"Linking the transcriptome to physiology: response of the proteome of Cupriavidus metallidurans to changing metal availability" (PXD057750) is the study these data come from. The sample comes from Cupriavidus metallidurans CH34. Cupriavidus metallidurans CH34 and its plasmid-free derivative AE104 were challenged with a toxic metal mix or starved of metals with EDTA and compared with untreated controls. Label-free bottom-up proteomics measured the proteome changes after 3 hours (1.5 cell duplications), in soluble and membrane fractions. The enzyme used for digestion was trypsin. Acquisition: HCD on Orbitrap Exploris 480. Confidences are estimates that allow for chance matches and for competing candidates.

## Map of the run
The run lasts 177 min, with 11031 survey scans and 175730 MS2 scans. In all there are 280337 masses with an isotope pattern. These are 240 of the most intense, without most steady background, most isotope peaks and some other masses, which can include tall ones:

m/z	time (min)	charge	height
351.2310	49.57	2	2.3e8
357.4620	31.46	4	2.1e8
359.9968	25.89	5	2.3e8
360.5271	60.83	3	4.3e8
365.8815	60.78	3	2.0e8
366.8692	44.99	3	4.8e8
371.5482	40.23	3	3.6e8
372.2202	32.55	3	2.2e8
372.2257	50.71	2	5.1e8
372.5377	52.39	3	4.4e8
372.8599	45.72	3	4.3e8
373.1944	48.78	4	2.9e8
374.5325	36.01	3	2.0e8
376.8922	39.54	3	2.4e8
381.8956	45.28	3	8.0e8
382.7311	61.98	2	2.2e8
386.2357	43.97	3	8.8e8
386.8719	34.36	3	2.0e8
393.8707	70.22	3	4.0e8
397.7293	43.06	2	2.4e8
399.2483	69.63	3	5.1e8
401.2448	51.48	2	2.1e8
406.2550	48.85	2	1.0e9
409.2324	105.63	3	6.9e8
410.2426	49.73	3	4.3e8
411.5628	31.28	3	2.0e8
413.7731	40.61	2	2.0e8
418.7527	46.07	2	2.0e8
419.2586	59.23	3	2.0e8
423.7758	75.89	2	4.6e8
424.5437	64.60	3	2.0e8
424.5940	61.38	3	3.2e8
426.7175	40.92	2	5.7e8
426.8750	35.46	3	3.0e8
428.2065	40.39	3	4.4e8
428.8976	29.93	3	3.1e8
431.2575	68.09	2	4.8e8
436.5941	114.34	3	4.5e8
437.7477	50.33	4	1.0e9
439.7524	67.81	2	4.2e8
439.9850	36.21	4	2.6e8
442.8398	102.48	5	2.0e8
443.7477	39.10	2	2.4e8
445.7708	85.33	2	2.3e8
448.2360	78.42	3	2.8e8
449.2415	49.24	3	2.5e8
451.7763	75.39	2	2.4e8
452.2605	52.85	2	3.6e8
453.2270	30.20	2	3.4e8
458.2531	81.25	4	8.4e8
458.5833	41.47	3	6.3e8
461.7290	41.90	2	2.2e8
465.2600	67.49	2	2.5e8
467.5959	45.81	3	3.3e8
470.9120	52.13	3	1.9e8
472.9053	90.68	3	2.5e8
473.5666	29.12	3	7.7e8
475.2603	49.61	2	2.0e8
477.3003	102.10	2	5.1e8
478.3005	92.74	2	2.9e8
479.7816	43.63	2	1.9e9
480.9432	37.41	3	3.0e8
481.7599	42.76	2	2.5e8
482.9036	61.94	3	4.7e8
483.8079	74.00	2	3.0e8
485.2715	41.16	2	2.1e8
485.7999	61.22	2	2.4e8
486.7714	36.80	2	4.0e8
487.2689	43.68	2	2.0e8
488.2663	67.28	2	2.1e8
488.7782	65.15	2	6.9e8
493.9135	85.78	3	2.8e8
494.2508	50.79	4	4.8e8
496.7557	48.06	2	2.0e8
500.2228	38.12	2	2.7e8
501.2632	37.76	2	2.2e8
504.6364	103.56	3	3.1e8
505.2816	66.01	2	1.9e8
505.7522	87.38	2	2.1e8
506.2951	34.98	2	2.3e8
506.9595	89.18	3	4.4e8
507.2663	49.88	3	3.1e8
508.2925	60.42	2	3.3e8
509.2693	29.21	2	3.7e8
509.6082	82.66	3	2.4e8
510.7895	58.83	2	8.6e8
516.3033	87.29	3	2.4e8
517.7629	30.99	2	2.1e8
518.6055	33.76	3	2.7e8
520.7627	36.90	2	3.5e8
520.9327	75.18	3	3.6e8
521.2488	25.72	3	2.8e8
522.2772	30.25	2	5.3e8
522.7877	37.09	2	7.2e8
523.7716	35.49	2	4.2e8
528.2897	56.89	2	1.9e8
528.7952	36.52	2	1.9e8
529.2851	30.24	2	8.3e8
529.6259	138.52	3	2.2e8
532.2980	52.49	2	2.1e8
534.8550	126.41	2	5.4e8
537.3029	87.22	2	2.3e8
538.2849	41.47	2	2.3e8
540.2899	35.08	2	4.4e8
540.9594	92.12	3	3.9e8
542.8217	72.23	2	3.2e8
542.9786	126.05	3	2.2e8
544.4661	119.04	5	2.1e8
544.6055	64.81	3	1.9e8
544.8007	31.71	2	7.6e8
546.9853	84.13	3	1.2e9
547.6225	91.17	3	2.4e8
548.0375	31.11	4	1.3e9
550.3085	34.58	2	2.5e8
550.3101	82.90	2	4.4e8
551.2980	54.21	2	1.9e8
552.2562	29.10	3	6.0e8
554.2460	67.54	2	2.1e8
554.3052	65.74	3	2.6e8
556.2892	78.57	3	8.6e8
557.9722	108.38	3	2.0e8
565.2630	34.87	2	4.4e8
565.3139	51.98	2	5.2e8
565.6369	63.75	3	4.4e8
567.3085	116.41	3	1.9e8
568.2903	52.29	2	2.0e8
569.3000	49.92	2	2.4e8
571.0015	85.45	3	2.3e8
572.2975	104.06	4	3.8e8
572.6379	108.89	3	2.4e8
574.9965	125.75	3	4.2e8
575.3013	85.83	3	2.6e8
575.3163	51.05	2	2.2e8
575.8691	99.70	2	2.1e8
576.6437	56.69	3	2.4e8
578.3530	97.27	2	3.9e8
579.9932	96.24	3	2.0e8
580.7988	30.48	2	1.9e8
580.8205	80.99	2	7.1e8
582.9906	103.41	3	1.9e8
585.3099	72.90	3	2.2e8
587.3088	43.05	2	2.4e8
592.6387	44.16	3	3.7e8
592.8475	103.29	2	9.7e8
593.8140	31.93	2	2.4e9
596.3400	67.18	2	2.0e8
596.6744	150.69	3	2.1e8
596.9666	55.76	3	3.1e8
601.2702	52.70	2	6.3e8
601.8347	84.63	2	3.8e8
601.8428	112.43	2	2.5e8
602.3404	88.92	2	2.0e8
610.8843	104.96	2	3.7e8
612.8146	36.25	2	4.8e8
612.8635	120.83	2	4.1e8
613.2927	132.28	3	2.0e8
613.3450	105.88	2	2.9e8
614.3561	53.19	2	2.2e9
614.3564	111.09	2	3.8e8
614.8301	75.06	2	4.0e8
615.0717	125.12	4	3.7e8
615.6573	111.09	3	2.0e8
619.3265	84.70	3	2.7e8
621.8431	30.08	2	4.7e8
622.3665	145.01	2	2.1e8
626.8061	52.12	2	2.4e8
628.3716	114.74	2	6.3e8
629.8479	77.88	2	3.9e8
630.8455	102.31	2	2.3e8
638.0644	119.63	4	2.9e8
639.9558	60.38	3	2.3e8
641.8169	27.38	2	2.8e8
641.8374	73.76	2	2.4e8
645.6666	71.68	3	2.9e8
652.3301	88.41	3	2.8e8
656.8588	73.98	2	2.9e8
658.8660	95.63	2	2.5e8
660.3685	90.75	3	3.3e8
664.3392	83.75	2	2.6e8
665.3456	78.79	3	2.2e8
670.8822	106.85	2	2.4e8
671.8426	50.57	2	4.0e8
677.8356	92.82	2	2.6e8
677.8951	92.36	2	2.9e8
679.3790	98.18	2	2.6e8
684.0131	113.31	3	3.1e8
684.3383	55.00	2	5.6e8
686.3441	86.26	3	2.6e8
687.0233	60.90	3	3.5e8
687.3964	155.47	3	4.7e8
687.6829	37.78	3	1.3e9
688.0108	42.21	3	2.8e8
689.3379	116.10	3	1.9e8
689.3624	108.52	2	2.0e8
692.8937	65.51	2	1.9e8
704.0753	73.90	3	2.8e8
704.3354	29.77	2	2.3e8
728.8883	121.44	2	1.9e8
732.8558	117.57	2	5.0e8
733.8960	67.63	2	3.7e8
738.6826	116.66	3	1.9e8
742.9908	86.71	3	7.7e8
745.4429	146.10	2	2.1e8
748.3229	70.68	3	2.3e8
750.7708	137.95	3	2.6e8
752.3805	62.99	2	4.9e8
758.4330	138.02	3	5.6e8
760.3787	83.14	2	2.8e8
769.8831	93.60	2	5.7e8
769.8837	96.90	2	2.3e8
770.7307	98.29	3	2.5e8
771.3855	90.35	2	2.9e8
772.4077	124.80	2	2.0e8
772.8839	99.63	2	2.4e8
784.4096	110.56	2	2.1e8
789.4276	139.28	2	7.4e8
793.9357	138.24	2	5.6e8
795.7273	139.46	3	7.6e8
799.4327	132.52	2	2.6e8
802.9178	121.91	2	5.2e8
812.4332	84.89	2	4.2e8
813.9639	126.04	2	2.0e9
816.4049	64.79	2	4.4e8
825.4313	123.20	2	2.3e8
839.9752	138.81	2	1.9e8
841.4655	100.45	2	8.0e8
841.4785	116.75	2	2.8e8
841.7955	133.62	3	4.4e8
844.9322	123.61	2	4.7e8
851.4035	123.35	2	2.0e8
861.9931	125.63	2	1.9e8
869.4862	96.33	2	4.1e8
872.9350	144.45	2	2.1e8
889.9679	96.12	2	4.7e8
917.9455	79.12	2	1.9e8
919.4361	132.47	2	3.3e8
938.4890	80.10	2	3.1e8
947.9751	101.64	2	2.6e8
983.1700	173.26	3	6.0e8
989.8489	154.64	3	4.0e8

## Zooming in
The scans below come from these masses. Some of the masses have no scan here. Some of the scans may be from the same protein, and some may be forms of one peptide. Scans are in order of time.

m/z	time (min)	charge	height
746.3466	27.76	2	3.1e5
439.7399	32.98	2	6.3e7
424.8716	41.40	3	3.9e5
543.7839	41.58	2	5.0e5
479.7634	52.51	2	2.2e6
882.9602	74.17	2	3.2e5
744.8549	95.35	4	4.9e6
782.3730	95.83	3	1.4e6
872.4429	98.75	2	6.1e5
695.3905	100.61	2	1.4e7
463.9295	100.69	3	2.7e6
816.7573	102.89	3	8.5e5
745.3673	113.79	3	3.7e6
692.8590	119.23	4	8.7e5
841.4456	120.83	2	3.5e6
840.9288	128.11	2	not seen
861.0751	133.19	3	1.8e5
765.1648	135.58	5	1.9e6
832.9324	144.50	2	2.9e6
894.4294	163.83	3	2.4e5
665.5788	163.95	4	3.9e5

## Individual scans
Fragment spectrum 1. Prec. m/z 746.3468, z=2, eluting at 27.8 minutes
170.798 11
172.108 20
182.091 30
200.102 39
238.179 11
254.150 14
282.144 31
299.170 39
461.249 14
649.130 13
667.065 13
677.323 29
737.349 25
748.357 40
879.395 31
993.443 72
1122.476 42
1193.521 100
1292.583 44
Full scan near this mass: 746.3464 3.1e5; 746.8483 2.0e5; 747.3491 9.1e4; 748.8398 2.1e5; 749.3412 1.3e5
Best candidate: QAVAENMASEQSAR, probability 99%
Labelled peaks: 172.108 a2, 182.091 b2-H2O, 200.102 b2, 282.144 b3-NH3, 299.170 b3, 461.249 y4, 677.323 y6, 737.349 prec-H2O 2+, 748.357 y7, 879.395 y8, 993.443 y9, 1122.476 y10, 1193.521 y11, 1292.583 y12

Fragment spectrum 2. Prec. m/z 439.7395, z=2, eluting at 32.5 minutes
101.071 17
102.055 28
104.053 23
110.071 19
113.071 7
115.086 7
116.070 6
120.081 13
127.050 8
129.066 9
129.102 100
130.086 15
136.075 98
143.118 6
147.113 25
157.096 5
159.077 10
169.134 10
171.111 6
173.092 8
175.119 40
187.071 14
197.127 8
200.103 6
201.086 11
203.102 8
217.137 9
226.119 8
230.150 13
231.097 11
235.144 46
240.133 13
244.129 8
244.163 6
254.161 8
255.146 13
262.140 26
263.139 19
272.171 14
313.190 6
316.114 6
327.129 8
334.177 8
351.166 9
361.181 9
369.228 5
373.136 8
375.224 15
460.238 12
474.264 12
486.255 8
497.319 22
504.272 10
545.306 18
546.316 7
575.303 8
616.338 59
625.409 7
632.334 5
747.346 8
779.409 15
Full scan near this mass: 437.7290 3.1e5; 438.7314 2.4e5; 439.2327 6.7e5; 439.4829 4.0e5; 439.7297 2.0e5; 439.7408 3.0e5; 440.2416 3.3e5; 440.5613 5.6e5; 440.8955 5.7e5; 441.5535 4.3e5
Best candidate: VYAALGER, probability 99%
Labelled peaks: 102.055 Imm-E, 136.075 Imm-Y, 175.119 y1, 235.144 a2, 263.139 b2, 334.177 b3, 361.181 y3, 474.264 y4, 545.306 y5, 616.338 y6, 779.409 y7
Another precursor seems to contribute: TKTEIGDAEIDK, charge 3, m/z 440.56; its peaks: 147.113 y1, 230.150 b2, 262.140 y2, 375.224 y3, 460.238 b4, 575.303 y5, 747.346 y7

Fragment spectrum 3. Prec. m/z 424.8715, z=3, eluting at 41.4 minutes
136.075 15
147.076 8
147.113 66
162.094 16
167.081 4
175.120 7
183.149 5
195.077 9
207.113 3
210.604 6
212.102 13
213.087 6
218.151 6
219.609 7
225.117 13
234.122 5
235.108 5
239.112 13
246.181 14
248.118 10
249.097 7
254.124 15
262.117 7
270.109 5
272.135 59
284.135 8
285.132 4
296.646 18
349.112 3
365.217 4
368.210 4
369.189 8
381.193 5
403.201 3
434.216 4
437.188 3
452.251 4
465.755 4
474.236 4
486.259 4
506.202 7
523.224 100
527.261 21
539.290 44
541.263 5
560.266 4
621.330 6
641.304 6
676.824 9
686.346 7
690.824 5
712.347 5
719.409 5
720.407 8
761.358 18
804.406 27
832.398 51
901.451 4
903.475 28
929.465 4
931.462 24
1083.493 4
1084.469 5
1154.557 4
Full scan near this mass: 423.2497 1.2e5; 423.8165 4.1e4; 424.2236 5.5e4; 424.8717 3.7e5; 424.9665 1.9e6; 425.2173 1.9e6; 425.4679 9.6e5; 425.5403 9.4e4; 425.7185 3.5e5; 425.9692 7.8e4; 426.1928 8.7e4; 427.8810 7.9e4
Best candidate: SSQHFYASFAK, probability 55% / none of these, probability 45%
Labelled peaks: 136.075 Imm-Y, 147.076 a2, 147.113 y1, 218.151 y2, 285.132 b5-H2O 2+, 365.217 y3, 452.251 y4, 541.263 y9-NH3 2+, 686.346 y6

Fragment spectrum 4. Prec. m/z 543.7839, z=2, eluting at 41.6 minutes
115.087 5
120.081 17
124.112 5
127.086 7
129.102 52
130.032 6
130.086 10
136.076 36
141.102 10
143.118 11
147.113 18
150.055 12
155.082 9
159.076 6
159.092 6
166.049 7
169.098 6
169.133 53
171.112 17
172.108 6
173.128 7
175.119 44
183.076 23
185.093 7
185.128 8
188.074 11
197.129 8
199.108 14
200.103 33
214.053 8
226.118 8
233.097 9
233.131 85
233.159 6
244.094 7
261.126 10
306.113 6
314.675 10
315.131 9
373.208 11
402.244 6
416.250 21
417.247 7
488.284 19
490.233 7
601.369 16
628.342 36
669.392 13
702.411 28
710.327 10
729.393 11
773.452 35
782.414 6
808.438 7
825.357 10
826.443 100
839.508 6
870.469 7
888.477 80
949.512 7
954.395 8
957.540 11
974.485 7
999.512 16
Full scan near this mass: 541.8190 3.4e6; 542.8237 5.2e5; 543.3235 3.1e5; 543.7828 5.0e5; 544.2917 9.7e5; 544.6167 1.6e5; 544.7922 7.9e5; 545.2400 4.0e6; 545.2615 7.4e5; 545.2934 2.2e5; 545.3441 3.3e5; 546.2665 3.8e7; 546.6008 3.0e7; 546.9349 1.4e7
Best candidate: M(ox)LPTPEQVR, probability 98%
Labelled peaks: 175.119 y1, 197.129 b2-CH4SO, 233.131 a2, 261.126 b2, 314.675 y5 2+, 402.244 y3, 628.342 y5, 729.393 y6, 808.438 y7-H2O, 826.443 y7

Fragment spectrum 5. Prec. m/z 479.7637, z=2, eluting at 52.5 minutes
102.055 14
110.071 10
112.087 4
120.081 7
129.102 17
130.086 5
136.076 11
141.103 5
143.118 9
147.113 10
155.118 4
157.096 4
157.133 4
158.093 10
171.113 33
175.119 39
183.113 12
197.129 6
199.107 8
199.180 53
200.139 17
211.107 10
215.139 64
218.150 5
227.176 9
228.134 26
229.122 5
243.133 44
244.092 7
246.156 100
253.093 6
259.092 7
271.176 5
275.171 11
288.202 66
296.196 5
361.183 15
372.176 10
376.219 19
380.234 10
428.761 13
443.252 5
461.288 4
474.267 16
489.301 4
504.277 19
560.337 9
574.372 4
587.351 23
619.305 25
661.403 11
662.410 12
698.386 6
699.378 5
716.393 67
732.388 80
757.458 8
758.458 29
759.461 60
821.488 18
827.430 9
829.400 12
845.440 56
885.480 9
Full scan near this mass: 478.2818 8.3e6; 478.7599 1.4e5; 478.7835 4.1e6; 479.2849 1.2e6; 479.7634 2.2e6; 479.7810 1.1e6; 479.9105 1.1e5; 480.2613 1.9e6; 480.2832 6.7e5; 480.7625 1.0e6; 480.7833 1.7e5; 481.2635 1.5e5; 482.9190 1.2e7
Best candidate: EELLADLR, probability 65% / none of these, probability 35%
Labelled peaks: 102.055 a1, 112.087 Imm-R-NH3, 158.093 y1-NH3, 175.119 y1, 229.122 y4-NH3 2+, 259.092 b2, 271.176 y2-NH3, 288.202 y2, 372.176 b3, 474.267 y4, 587.351 y5

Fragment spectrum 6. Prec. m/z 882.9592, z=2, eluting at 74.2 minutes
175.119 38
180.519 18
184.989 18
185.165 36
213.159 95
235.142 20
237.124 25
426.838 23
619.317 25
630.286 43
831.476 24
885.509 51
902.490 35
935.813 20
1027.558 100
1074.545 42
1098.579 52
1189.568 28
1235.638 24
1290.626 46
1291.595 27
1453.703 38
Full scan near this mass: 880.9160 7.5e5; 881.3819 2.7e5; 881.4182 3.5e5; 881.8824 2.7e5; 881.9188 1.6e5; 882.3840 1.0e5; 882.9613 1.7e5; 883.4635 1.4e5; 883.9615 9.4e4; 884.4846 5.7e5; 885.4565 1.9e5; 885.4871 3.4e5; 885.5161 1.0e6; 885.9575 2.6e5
Best candidate: VLVYTDGDATAAQTLAR, probability 99%
Labelled peaks: 175.119 y1, 185.165 a2, 213.159 b2, 831.476 y8, 902.490 y9, 1074.545 y11, 1189.568 y12, 1290.626 y13, 1453.703 y14

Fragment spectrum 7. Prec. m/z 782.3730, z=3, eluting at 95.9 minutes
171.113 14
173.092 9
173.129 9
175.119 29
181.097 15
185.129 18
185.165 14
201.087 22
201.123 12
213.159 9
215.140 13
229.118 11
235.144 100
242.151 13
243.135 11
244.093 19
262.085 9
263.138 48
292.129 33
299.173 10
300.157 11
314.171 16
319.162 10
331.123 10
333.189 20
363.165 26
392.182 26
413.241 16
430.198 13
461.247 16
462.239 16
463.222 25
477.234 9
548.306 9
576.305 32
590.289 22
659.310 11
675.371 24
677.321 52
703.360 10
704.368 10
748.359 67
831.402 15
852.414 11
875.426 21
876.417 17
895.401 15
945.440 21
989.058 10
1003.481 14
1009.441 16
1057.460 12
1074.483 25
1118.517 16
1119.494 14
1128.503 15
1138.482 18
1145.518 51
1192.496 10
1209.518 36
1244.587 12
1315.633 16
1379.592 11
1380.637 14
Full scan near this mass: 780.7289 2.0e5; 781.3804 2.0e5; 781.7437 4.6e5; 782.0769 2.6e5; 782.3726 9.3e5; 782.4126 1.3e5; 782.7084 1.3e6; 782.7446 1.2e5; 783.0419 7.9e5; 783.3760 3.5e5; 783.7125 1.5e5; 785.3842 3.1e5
Compared with scan 1, this peptide measures about 853.42 Da heavier. Recurring here: scan 1's y4, y6 and y7.
Best candidate: YVEALVYQAVAENM(ox)ASEQSAR, probability 99%
Labelled peaks: 171.113 internal AV, 173.092 internal EA-CO, 175.119 y1, 185.129 internal AL, 185.165 internal LV-CO, 201.087 internal EA, 201.123 internal VE-CO, 213.159 internal LV, 229.118 internal VE, 235.144 a2, 242.151 internal AVA, 244.093 internal EN, 262.085 internal NM(ox), 263.138 b2, 292.129 internal YQ, 299.173 internal QAV, 300.157 internal VEA, 314.171 internal EAL, 333.189 y3, 363.165 internal YQA, 392.182 b3, 413.241 internal VEAL, 461.247 y4, 462.239 internal VYQA, 463.222 b4, 548.306 a5, 576.305 b5, 590.289 y5, 659.310 y6-H2O, 675.371 b6, 677.321 y6, 748.359 y7, 831.402 y8-CH4SO, 895.401 y8, 945.440 y9-CH4SO, 1009.441 y9, 1074.483 y10-CH4SO, 1138.482 y10, 1145.518 y11-CH4SO, 1192.496 y11-NH3, 1209.518 y11, 1244.587 y12-CH4SO, 1315.633 y13-CH4SO

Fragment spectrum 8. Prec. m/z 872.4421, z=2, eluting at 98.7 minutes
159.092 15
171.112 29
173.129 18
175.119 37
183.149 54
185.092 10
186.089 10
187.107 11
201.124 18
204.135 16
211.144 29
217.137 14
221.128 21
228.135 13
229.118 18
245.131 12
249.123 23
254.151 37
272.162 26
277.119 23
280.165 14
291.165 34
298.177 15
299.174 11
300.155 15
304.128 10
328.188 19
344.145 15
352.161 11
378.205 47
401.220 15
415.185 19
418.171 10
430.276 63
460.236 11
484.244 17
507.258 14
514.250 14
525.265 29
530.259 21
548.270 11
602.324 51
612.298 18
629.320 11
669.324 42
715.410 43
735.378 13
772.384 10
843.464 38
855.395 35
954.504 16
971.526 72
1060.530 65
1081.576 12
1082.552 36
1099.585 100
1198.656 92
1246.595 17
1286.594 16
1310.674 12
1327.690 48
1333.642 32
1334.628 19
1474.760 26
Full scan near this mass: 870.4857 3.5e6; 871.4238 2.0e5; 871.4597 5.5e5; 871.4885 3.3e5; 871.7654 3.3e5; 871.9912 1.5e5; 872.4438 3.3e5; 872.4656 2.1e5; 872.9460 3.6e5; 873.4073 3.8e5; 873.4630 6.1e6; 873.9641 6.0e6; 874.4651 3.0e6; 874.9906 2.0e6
Best candidate: ISPLSGEPLDLDC(cam)TVK, probability 90%
Labelled peaks: 173.129 a2, 201.124 b2, 280.165 b3-H2O, 298.177 b3, 507.258 y4, 735.378 y6, 772.384 y14 2+, 1060.530 y9, 1246.595 y11, 1333.642 y12

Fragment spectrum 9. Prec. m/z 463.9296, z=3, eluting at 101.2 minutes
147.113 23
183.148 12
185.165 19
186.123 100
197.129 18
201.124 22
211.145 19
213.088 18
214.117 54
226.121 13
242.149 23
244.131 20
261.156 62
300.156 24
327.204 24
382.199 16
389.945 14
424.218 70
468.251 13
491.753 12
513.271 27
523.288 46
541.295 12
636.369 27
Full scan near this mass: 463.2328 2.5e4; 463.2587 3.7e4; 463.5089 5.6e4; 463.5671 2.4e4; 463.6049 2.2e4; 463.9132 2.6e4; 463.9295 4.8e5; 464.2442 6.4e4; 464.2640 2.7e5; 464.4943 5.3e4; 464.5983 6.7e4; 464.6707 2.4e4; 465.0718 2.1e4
Best candidate: NVIGELQLVYNK, probability 99%
Labelled peaks: 147.113 y1, 186.123 a2, 214.117 b2, 242.149 internal LQ, 244.131 y2-NH3, 261.156 y2, 300.156 internal IGE, 327.204 b3, 424.218 y3, 513.271 b5, 523.288 y4, 636.369 y5

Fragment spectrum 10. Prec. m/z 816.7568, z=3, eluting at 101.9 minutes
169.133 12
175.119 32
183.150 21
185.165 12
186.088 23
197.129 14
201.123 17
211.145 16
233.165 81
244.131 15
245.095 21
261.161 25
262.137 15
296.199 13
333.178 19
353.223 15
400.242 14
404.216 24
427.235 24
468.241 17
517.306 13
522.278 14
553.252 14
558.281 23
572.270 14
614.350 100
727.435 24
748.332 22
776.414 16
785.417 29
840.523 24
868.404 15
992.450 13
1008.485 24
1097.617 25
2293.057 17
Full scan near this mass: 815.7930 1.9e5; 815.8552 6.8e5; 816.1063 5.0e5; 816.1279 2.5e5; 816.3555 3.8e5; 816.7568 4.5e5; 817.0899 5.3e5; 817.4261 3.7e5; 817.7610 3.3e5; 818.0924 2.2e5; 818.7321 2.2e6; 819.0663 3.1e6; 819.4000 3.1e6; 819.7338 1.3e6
Best candidate: FINTM(ox)KQEPM(ox)VEQLLPLAADK, probability 99%
Labelled peaks: 183.150 internal LP-CO, 211.145 internal LP, 233.165 a2, 244.131 y2-H2O, 245.095 internal PM(ox), 261.161 b2, 262.137 y2, 333.178 y3, 404.216 y4, 517.306 y5, 614.350 y6, 727.435 y7, 776.414 y14-H2O 2+, 785.417 y14 2+, 840.523 y8, 1008.485 b8, 1097.617 y10

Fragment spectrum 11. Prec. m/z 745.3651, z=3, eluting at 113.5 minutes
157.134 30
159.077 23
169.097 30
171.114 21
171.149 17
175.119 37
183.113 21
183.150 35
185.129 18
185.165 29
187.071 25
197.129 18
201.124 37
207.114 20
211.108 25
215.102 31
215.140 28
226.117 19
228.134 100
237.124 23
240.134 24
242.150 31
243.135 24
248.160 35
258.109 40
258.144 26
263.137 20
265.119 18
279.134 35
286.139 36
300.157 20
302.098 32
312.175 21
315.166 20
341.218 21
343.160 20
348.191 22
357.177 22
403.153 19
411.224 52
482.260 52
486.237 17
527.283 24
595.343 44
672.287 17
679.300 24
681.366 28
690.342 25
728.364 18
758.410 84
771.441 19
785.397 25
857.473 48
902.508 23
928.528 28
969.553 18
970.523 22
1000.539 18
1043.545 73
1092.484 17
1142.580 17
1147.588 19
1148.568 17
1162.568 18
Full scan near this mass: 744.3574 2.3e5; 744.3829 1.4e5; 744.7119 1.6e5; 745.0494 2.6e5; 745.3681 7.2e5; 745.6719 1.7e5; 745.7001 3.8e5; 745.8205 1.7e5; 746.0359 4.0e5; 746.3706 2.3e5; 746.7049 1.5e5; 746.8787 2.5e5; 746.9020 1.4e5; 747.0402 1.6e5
Best candidate: VQLDAYTN(deam)GEVDAVYLAYTK, probability 90%
Labelled peaks: 211.108 b2-NH3, 228.134 b2, 248.160 y2, 286.139 internal GEV, 300.157 internal LDA, 302.098 internal N(deam)GE, 341.218 b3, 348.191 internal YLA, 357.177 internal QLD, 411.224 y3, 482.260 y4, 527.283 b5, 595.343 y5, 690.342 b6, 758.410 y6, 857.473 y7, 1043.545 y9, 1092.484 b10

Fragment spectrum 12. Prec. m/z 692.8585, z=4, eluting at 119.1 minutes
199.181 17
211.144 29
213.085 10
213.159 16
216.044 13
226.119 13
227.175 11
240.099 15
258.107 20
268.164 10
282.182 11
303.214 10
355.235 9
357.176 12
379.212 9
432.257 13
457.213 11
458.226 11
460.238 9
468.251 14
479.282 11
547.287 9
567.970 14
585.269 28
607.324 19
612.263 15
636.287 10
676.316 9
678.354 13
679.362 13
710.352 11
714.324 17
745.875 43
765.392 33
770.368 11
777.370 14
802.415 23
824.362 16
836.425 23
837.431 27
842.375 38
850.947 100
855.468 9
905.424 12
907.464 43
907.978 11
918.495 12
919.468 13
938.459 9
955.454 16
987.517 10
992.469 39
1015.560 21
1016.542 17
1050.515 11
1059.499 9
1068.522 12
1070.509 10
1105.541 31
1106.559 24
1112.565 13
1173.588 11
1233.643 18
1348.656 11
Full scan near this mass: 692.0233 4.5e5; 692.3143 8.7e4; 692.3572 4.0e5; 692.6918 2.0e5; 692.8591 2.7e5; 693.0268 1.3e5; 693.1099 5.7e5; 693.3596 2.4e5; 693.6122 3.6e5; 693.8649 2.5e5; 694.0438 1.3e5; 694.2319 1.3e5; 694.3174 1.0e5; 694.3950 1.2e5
Best candidate: QEPMVEQLLPLAADKLSQTEDEKR, probability 99%
Labelled peaks: 199.181 internal LL-CO, 211.144 internal LP, 227.175 internal LL, 240.099 b2-H2O, 258.107 b2, 282.182 internal PLA, 303.214 y2, 355.235 internal QLL, 357.176 internal VEQ, 432.257 y3, 457.213 internal EPMV, 547.287 y4, 585.269 b5, 676.316 y5, 710.352 y12 2+, 714.324 b6, 745.875 y13 2+, 777.370 y6, 802.415 y14 2+, 824.362 b7-H2O, 842.375 b7, 850.947 y15 2+, 905.424 y7, 955.454 b8, 987.517 b18-H2O 2+, 992.469 y8, 1050.515 b9-H2O, 1068.522 b9, 1105.541 y9, 1233.643 y10, 1348.656 y11

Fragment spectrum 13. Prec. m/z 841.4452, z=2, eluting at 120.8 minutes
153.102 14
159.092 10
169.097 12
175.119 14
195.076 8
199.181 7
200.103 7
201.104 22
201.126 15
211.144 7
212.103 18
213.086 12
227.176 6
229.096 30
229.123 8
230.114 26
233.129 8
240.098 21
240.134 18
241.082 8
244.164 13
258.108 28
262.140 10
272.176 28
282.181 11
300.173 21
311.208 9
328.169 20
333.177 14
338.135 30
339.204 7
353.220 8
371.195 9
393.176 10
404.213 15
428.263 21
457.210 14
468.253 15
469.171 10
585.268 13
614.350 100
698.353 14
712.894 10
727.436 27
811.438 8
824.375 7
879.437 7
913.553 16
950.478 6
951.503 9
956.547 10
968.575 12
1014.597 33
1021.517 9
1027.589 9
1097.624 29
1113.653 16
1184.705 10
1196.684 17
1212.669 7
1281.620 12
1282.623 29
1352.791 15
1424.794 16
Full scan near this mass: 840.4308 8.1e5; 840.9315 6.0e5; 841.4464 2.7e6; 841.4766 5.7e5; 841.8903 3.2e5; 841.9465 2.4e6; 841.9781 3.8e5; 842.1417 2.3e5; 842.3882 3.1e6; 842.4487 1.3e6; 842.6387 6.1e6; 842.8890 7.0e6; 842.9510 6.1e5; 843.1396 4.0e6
Against scan 10, the neutral mass is about 766.37 Da lighter. Recurring here: scan 10's y2, y3, y4, y6, y7 and y10.
Best candidate: QEPMVEQLLPLAADK, probability 99%
Labelled peaks: 230.114 a2, 240.098 b2-H2O, 241.082 b2-NH3, 258.108 b2, 262.140 y2, 282.181 internal PLA, 328.169 internal PMV, 333.177 y3, 338.135 b3-NH3, 353.220 internal PLAA, 404.213 y4, 457.210 internal EPMV, 469.171 b4-NH3, 585.268 b5, 614.350 y6, 698.353 internal PMVEQL, 712.894 y13 2+, 727.436 y7, 968.575 y9, 1097.624 y10, 1196.684 y11
Another precursor seems to contribute: DLTPAAVTGTLTIPVGR, charge 2, m/z 841.48; its peaks: 175.119 y1, 428.263 y4, 1014.597 y10, 1184.705 y12, 1352.791 y14

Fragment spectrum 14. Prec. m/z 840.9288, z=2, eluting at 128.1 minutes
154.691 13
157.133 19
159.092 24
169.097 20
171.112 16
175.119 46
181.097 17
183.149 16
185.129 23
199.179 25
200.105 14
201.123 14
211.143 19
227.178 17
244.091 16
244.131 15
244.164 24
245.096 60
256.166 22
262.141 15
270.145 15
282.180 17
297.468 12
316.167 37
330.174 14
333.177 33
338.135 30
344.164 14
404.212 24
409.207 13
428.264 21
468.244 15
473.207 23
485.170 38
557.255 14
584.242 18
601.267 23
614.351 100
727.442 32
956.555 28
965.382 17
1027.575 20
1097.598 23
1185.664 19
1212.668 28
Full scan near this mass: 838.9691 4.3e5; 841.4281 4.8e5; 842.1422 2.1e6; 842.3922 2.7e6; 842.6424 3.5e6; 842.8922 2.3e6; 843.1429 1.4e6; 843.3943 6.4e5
Against scan 13, this peptide measures about 1.03 Da lighter. The peaks in common include that scan's y2, y3, y4, y6 and y7. Moved by the same mass: scan 13's b5 to 584.242.
Best candidate: (pyro)-QEPM(ox)VEQLLPLAADK, probability 99%
Labelled peaks: 244.131 y2-H2O, 256.166 internal LAA, 262.141 y2, 282.180 internal PLA, 333.177 y3, 338.135 b3, 344.164 internal PM(ox)V, 404.212 y4, 468.244 internal PLAAD, 473.207 internal EPM(ox)V, 485.170 b4, 584.242 b5, 601.267 internal PM(ox)VEQ, 614.351 y6, 727.442 y7, 1097.598 y10

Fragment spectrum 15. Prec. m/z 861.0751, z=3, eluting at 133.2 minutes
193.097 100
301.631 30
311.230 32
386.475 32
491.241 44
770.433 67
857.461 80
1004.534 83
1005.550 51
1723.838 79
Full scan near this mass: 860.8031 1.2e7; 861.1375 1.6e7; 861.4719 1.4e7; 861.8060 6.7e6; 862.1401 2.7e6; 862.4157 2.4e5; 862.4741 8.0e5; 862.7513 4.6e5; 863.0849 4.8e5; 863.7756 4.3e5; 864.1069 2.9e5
Best candidate: GYFPAGQHPDQMTFFSGPLWAAR, probability 60% / none of these, probability 40%
Labelled peaks: 193.097 a2, 770.433 y7, 857.461 y8, 1004.534 y9, 1723.838 y15

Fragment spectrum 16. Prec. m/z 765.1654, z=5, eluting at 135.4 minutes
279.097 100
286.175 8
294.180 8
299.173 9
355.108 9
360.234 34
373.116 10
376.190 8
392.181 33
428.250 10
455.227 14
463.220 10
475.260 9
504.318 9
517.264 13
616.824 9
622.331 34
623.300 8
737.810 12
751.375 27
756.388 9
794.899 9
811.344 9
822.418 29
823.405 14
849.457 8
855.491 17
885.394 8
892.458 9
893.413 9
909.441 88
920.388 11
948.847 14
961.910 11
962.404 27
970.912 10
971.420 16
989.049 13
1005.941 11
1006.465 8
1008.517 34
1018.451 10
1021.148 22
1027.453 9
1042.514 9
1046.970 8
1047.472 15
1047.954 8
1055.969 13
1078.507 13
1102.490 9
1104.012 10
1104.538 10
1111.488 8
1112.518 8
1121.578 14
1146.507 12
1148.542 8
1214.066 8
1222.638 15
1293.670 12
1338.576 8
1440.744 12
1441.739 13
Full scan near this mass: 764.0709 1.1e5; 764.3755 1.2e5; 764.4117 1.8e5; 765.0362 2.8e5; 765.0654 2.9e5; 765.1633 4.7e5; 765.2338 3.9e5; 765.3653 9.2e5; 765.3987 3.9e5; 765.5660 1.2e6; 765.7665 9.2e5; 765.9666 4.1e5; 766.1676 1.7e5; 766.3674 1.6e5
Best candidate: DYIAQGLPC(cam)EHLEVDGDGQHFFATIVSAEFDGKR, probability 99%
Labelled peaks: 279.097 b2, 286.175 internal ATI, 299.173 internal QGL, 360.234 y3, 376.190 y6 2+, 392.181 b3, 455.227 y8 2+, 463.220 b4, 475.260 y4, 622.331 y5, 751.375 y6, 822.418 y7, 909.441 y8, 1008.517 y9, 1018.451 b9, 1021.148 y27 3+, 1121.578 y10, 1148.542 y21 2+, 1222.638 y11, 1293.670 y12, 1440.744 y13, 1441.739 y13 iso1

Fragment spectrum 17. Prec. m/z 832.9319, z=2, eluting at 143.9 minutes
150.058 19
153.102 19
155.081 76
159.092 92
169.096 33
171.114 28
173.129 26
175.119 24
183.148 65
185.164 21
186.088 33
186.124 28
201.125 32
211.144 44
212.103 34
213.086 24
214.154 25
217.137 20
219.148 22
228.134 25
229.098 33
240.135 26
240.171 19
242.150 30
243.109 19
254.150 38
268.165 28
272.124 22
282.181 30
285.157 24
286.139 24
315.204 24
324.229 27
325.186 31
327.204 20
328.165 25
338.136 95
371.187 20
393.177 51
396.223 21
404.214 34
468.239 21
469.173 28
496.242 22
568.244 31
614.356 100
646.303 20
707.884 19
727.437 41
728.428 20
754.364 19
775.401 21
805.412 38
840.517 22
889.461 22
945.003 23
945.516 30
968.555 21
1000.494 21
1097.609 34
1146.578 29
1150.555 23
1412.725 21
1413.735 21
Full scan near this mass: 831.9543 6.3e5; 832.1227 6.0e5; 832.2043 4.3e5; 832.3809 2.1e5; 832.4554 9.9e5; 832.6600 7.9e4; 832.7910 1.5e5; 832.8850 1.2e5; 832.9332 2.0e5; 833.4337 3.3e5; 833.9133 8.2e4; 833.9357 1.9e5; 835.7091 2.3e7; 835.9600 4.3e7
Compared with scan 14, this peptide measures about 15.99 Da lighter. Shared peaks include scan 14's b3, y4, y6, y7 and y10. Moved by the same mass: that scan's b4 to 469.173, b5 to 568.244.
Best candidate: (pyro)-QEPMVEQLLPLAADK, probability 99%
Labelled peaks: 213.086 a2, 282.181 internal PLA, 324.229 internal LLP, 338.136 b3, 404.214 y4, 469.173 b4, 568.244 b5, 614.356 y6, 727.437 y7, 840.517 y8, 1097.609 y10

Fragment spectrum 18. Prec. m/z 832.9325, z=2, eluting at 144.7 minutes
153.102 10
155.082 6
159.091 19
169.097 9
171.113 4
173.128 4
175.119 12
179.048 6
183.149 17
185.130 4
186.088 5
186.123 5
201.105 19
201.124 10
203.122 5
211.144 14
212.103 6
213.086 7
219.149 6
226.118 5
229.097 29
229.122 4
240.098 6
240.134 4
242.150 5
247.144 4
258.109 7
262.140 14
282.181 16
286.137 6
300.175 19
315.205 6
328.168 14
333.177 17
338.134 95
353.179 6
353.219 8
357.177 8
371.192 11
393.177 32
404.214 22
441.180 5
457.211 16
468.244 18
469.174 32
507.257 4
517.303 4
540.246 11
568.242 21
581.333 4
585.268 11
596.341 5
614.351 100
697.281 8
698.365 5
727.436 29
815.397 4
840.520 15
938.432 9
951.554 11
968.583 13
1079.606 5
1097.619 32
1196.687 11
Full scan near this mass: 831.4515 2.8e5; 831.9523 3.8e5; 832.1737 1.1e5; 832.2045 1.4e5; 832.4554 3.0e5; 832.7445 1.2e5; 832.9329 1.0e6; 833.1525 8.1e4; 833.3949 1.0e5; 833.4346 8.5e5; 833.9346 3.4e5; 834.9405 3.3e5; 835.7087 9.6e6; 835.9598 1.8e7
Same precursor as scan 17. Shared peaks include scan 17's b3, b4, b5, y4, y6, y7, y8 and y10.
Best candidate: (pyro)-QEPMVEQLLPLAADK, probability 99%
Labelled peaks: 183.149 internal LP-CO, 185.130 internal LA, 211.144 internal LP, 213.086 a2, 240.098 internal EQ-H2O, 242.150 internal QL, 258.109 internal EQ, 262.140 y2, 282.181 internal PLA, 328.168 internal PMV, 333.177 y3, 338.134 b3, 353.179 internal EQL-H2O, 353.219 internal PLAA, 357.177 internal VEQ, 371.192 internal EQL, 404.214 y4, 441.180 a4, 457.211 internal EPMV, 468.244 internal PLAAD, 469.174 b4, 517.303 y5, 540.246 a5, 568.242 b5, 585.268 internal PMVEQ, 596.341 y6-H2O, 614.351 y6, 697.281 b6, 727.436 y7, 840.520 y8, 938.432 b8, 951.554 y9-NH3, 968.583 y9, 1079.606 y10-H2O, 1097.619 y10, 1196.687 y11

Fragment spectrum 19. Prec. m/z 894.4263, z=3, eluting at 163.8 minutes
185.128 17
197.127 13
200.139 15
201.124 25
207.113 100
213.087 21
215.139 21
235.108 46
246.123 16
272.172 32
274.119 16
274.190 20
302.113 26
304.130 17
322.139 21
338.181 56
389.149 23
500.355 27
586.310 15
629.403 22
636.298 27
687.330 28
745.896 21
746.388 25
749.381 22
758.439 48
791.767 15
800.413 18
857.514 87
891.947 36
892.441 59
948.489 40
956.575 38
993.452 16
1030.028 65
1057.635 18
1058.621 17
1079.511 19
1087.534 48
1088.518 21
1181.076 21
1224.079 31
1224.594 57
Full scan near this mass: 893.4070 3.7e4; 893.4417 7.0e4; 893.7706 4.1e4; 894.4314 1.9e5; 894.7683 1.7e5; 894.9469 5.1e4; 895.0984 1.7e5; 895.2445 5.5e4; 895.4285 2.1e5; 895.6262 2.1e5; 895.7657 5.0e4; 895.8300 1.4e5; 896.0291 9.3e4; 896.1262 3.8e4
Best candidate: AYSWDYIYEPDAQTVVEELLVR plus a sodium ion in place of a proton (+21.982 Da), site not determined, probability 90%
Labelled peaks: 201.124 internal TV, 207.113 a2, 235.108 b2, 246.123 internal SW-CO, 274.119 internal SW, 274.190 y2, 302.113 internal WD, 304.130 b3-H2O, 322.139 b3, 500.355 y4, 629.403 y5, 745.896 y13 2+, 758.439 y6, 857.514 y7, 891.947 y15 2+, 892.441 y15 2+ iso1, 948.489 y16 2+, 956.575 y8, 1030.028 y17 2+, 1057.635 y9, 1087.534 y18 2+, 1224.079 y20 2+

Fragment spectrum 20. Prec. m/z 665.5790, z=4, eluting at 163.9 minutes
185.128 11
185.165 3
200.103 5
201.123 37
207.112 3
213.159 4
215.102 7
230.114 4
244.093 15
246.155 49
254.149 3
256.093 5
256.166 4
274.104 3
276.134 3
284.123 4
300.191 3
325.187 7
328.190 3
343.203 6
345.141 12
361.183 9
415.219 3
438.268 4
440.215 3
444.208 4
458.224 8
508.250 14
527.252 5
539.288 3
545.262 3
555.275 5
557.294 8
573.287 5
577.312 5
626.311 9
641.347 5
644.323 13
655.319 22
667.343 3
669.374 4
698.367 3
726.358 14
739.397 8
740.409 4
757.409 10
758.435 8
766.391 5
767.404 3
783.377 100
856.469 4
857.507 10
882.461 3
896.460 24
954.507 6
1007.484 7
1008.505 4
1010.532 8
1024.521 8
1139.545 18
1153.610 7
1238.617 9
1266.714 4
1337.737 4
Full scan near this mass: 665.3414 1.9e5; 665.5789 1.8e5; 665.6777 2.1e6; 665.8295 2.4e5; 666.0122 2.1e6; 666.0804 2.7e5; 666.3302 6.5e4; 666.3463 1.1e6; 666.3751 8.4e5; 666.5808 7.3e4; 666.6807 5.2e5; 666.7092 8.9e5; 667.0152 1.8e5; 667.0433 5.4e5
Best candidate: AYSWDYIYEPDAQTVVEELLVR, probability 60% / none of these, probability 40%
Labelled peaks: 207.112 a2, 758.435 y6, 857.507 y7, 1010.532 y17-NH3 2+

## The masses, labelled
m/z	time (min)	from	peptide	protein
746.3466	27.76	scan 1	QAVAENMASEQSAR	atpG
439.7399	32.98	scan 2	VYAALGER	DNA-binding transcriptional regulator (BolA-like protein) (Q1LIA3)
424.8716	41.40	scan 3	SSQHFYASFAK (uncertain)	Microcystinase C (Q1LD30), if the peptide is right
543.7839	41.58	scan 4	M(ox)LPTPEQVR	DNA-binding transcriptional regulator (BolA-like protein) (Q1LIA3)
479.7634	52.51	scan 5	EELLADLR (uncertain)	Microcystinase C (Q1LD30), if the peptide is right
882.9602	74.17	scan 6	VLVYTDGDATAAQTLAR	Microcystinase C (Q1LD30)
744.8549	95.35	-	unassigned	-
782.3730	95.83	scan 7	YVEALVYQAVAENM(ox)ASEQSAR	atpG
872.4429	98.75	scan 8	ISPLSGEPLDLDC(cam)TVK	Microcystinase C (Q1LD30)
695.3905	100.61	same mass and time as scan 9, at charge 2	NVIGELQLVYNK	atpG
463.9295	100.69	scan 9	NVIGELQLVYNK	atpG
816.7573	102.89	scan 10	FINTM(ox)KQEPM(ox)VEQLLPLAADK	atpG
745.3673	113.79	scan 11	VQLDAYTN(deam)GEVDAVYLAYTK	atpG
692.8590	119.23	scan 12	QEPMVEQLLPLAADKLSQTEDEKR	atpG
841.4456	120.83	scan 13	QEPMVEQLLPLAADK	atpG
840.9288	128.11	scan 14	(pyro)-QEPM(ox)VEQLLPLAADK	atpG
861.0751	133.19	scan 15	GYFPAGQHPDQMTFFSGPLWAAR (uncertain)	Microcystinase C (Q1LD30), if the peptide is right
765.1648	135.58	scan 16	DYIAQGLPC(cam)EHLEVDGDGQHFFATIVSAEFDGKR	DNA-binding transcriptional regulator (BolA-like protein) (Q1LIA3)
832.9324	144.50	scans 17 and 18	(pyro)-QEPMVEQLLPLAADK	atpG
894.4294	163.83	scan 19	AYSWDYIYEPDAQTVVEELLVR, carrying a sodium ion in place of a proton (+21.982 Da) at an undetermined site	atpG
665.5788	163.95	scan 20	AYSWDYIYEPDAQTVVEELLVR (uncertain)	atpG, if the peptide is right

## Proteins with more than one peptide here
- Scans 1, 7, 9, 10, 11, 12, 13, 14, 17, 18 and 19: 8 peptides of ATP synthase gamma chain (atpG, Q1LHK9). These scans cover residues 155-247 and 260-271 of its 291 residues. Scan 20 may belong here too.
- Scans 2, 4 and 16: 3 peptides of DNA-binding transcriptional regulator (BolA-like protein) (Rmet_3251, Q1LIA3). These scans cover residues 1-43 and 51-58 of its 81 residues.
- Scans 6 and 8: 2 peptides of Microcystinase C (Rmet_5087, Q1LD30). These scans cover residues 244-260 and 358-373 of its 482 residues. Scans 3, 5 and 15 may belong here too.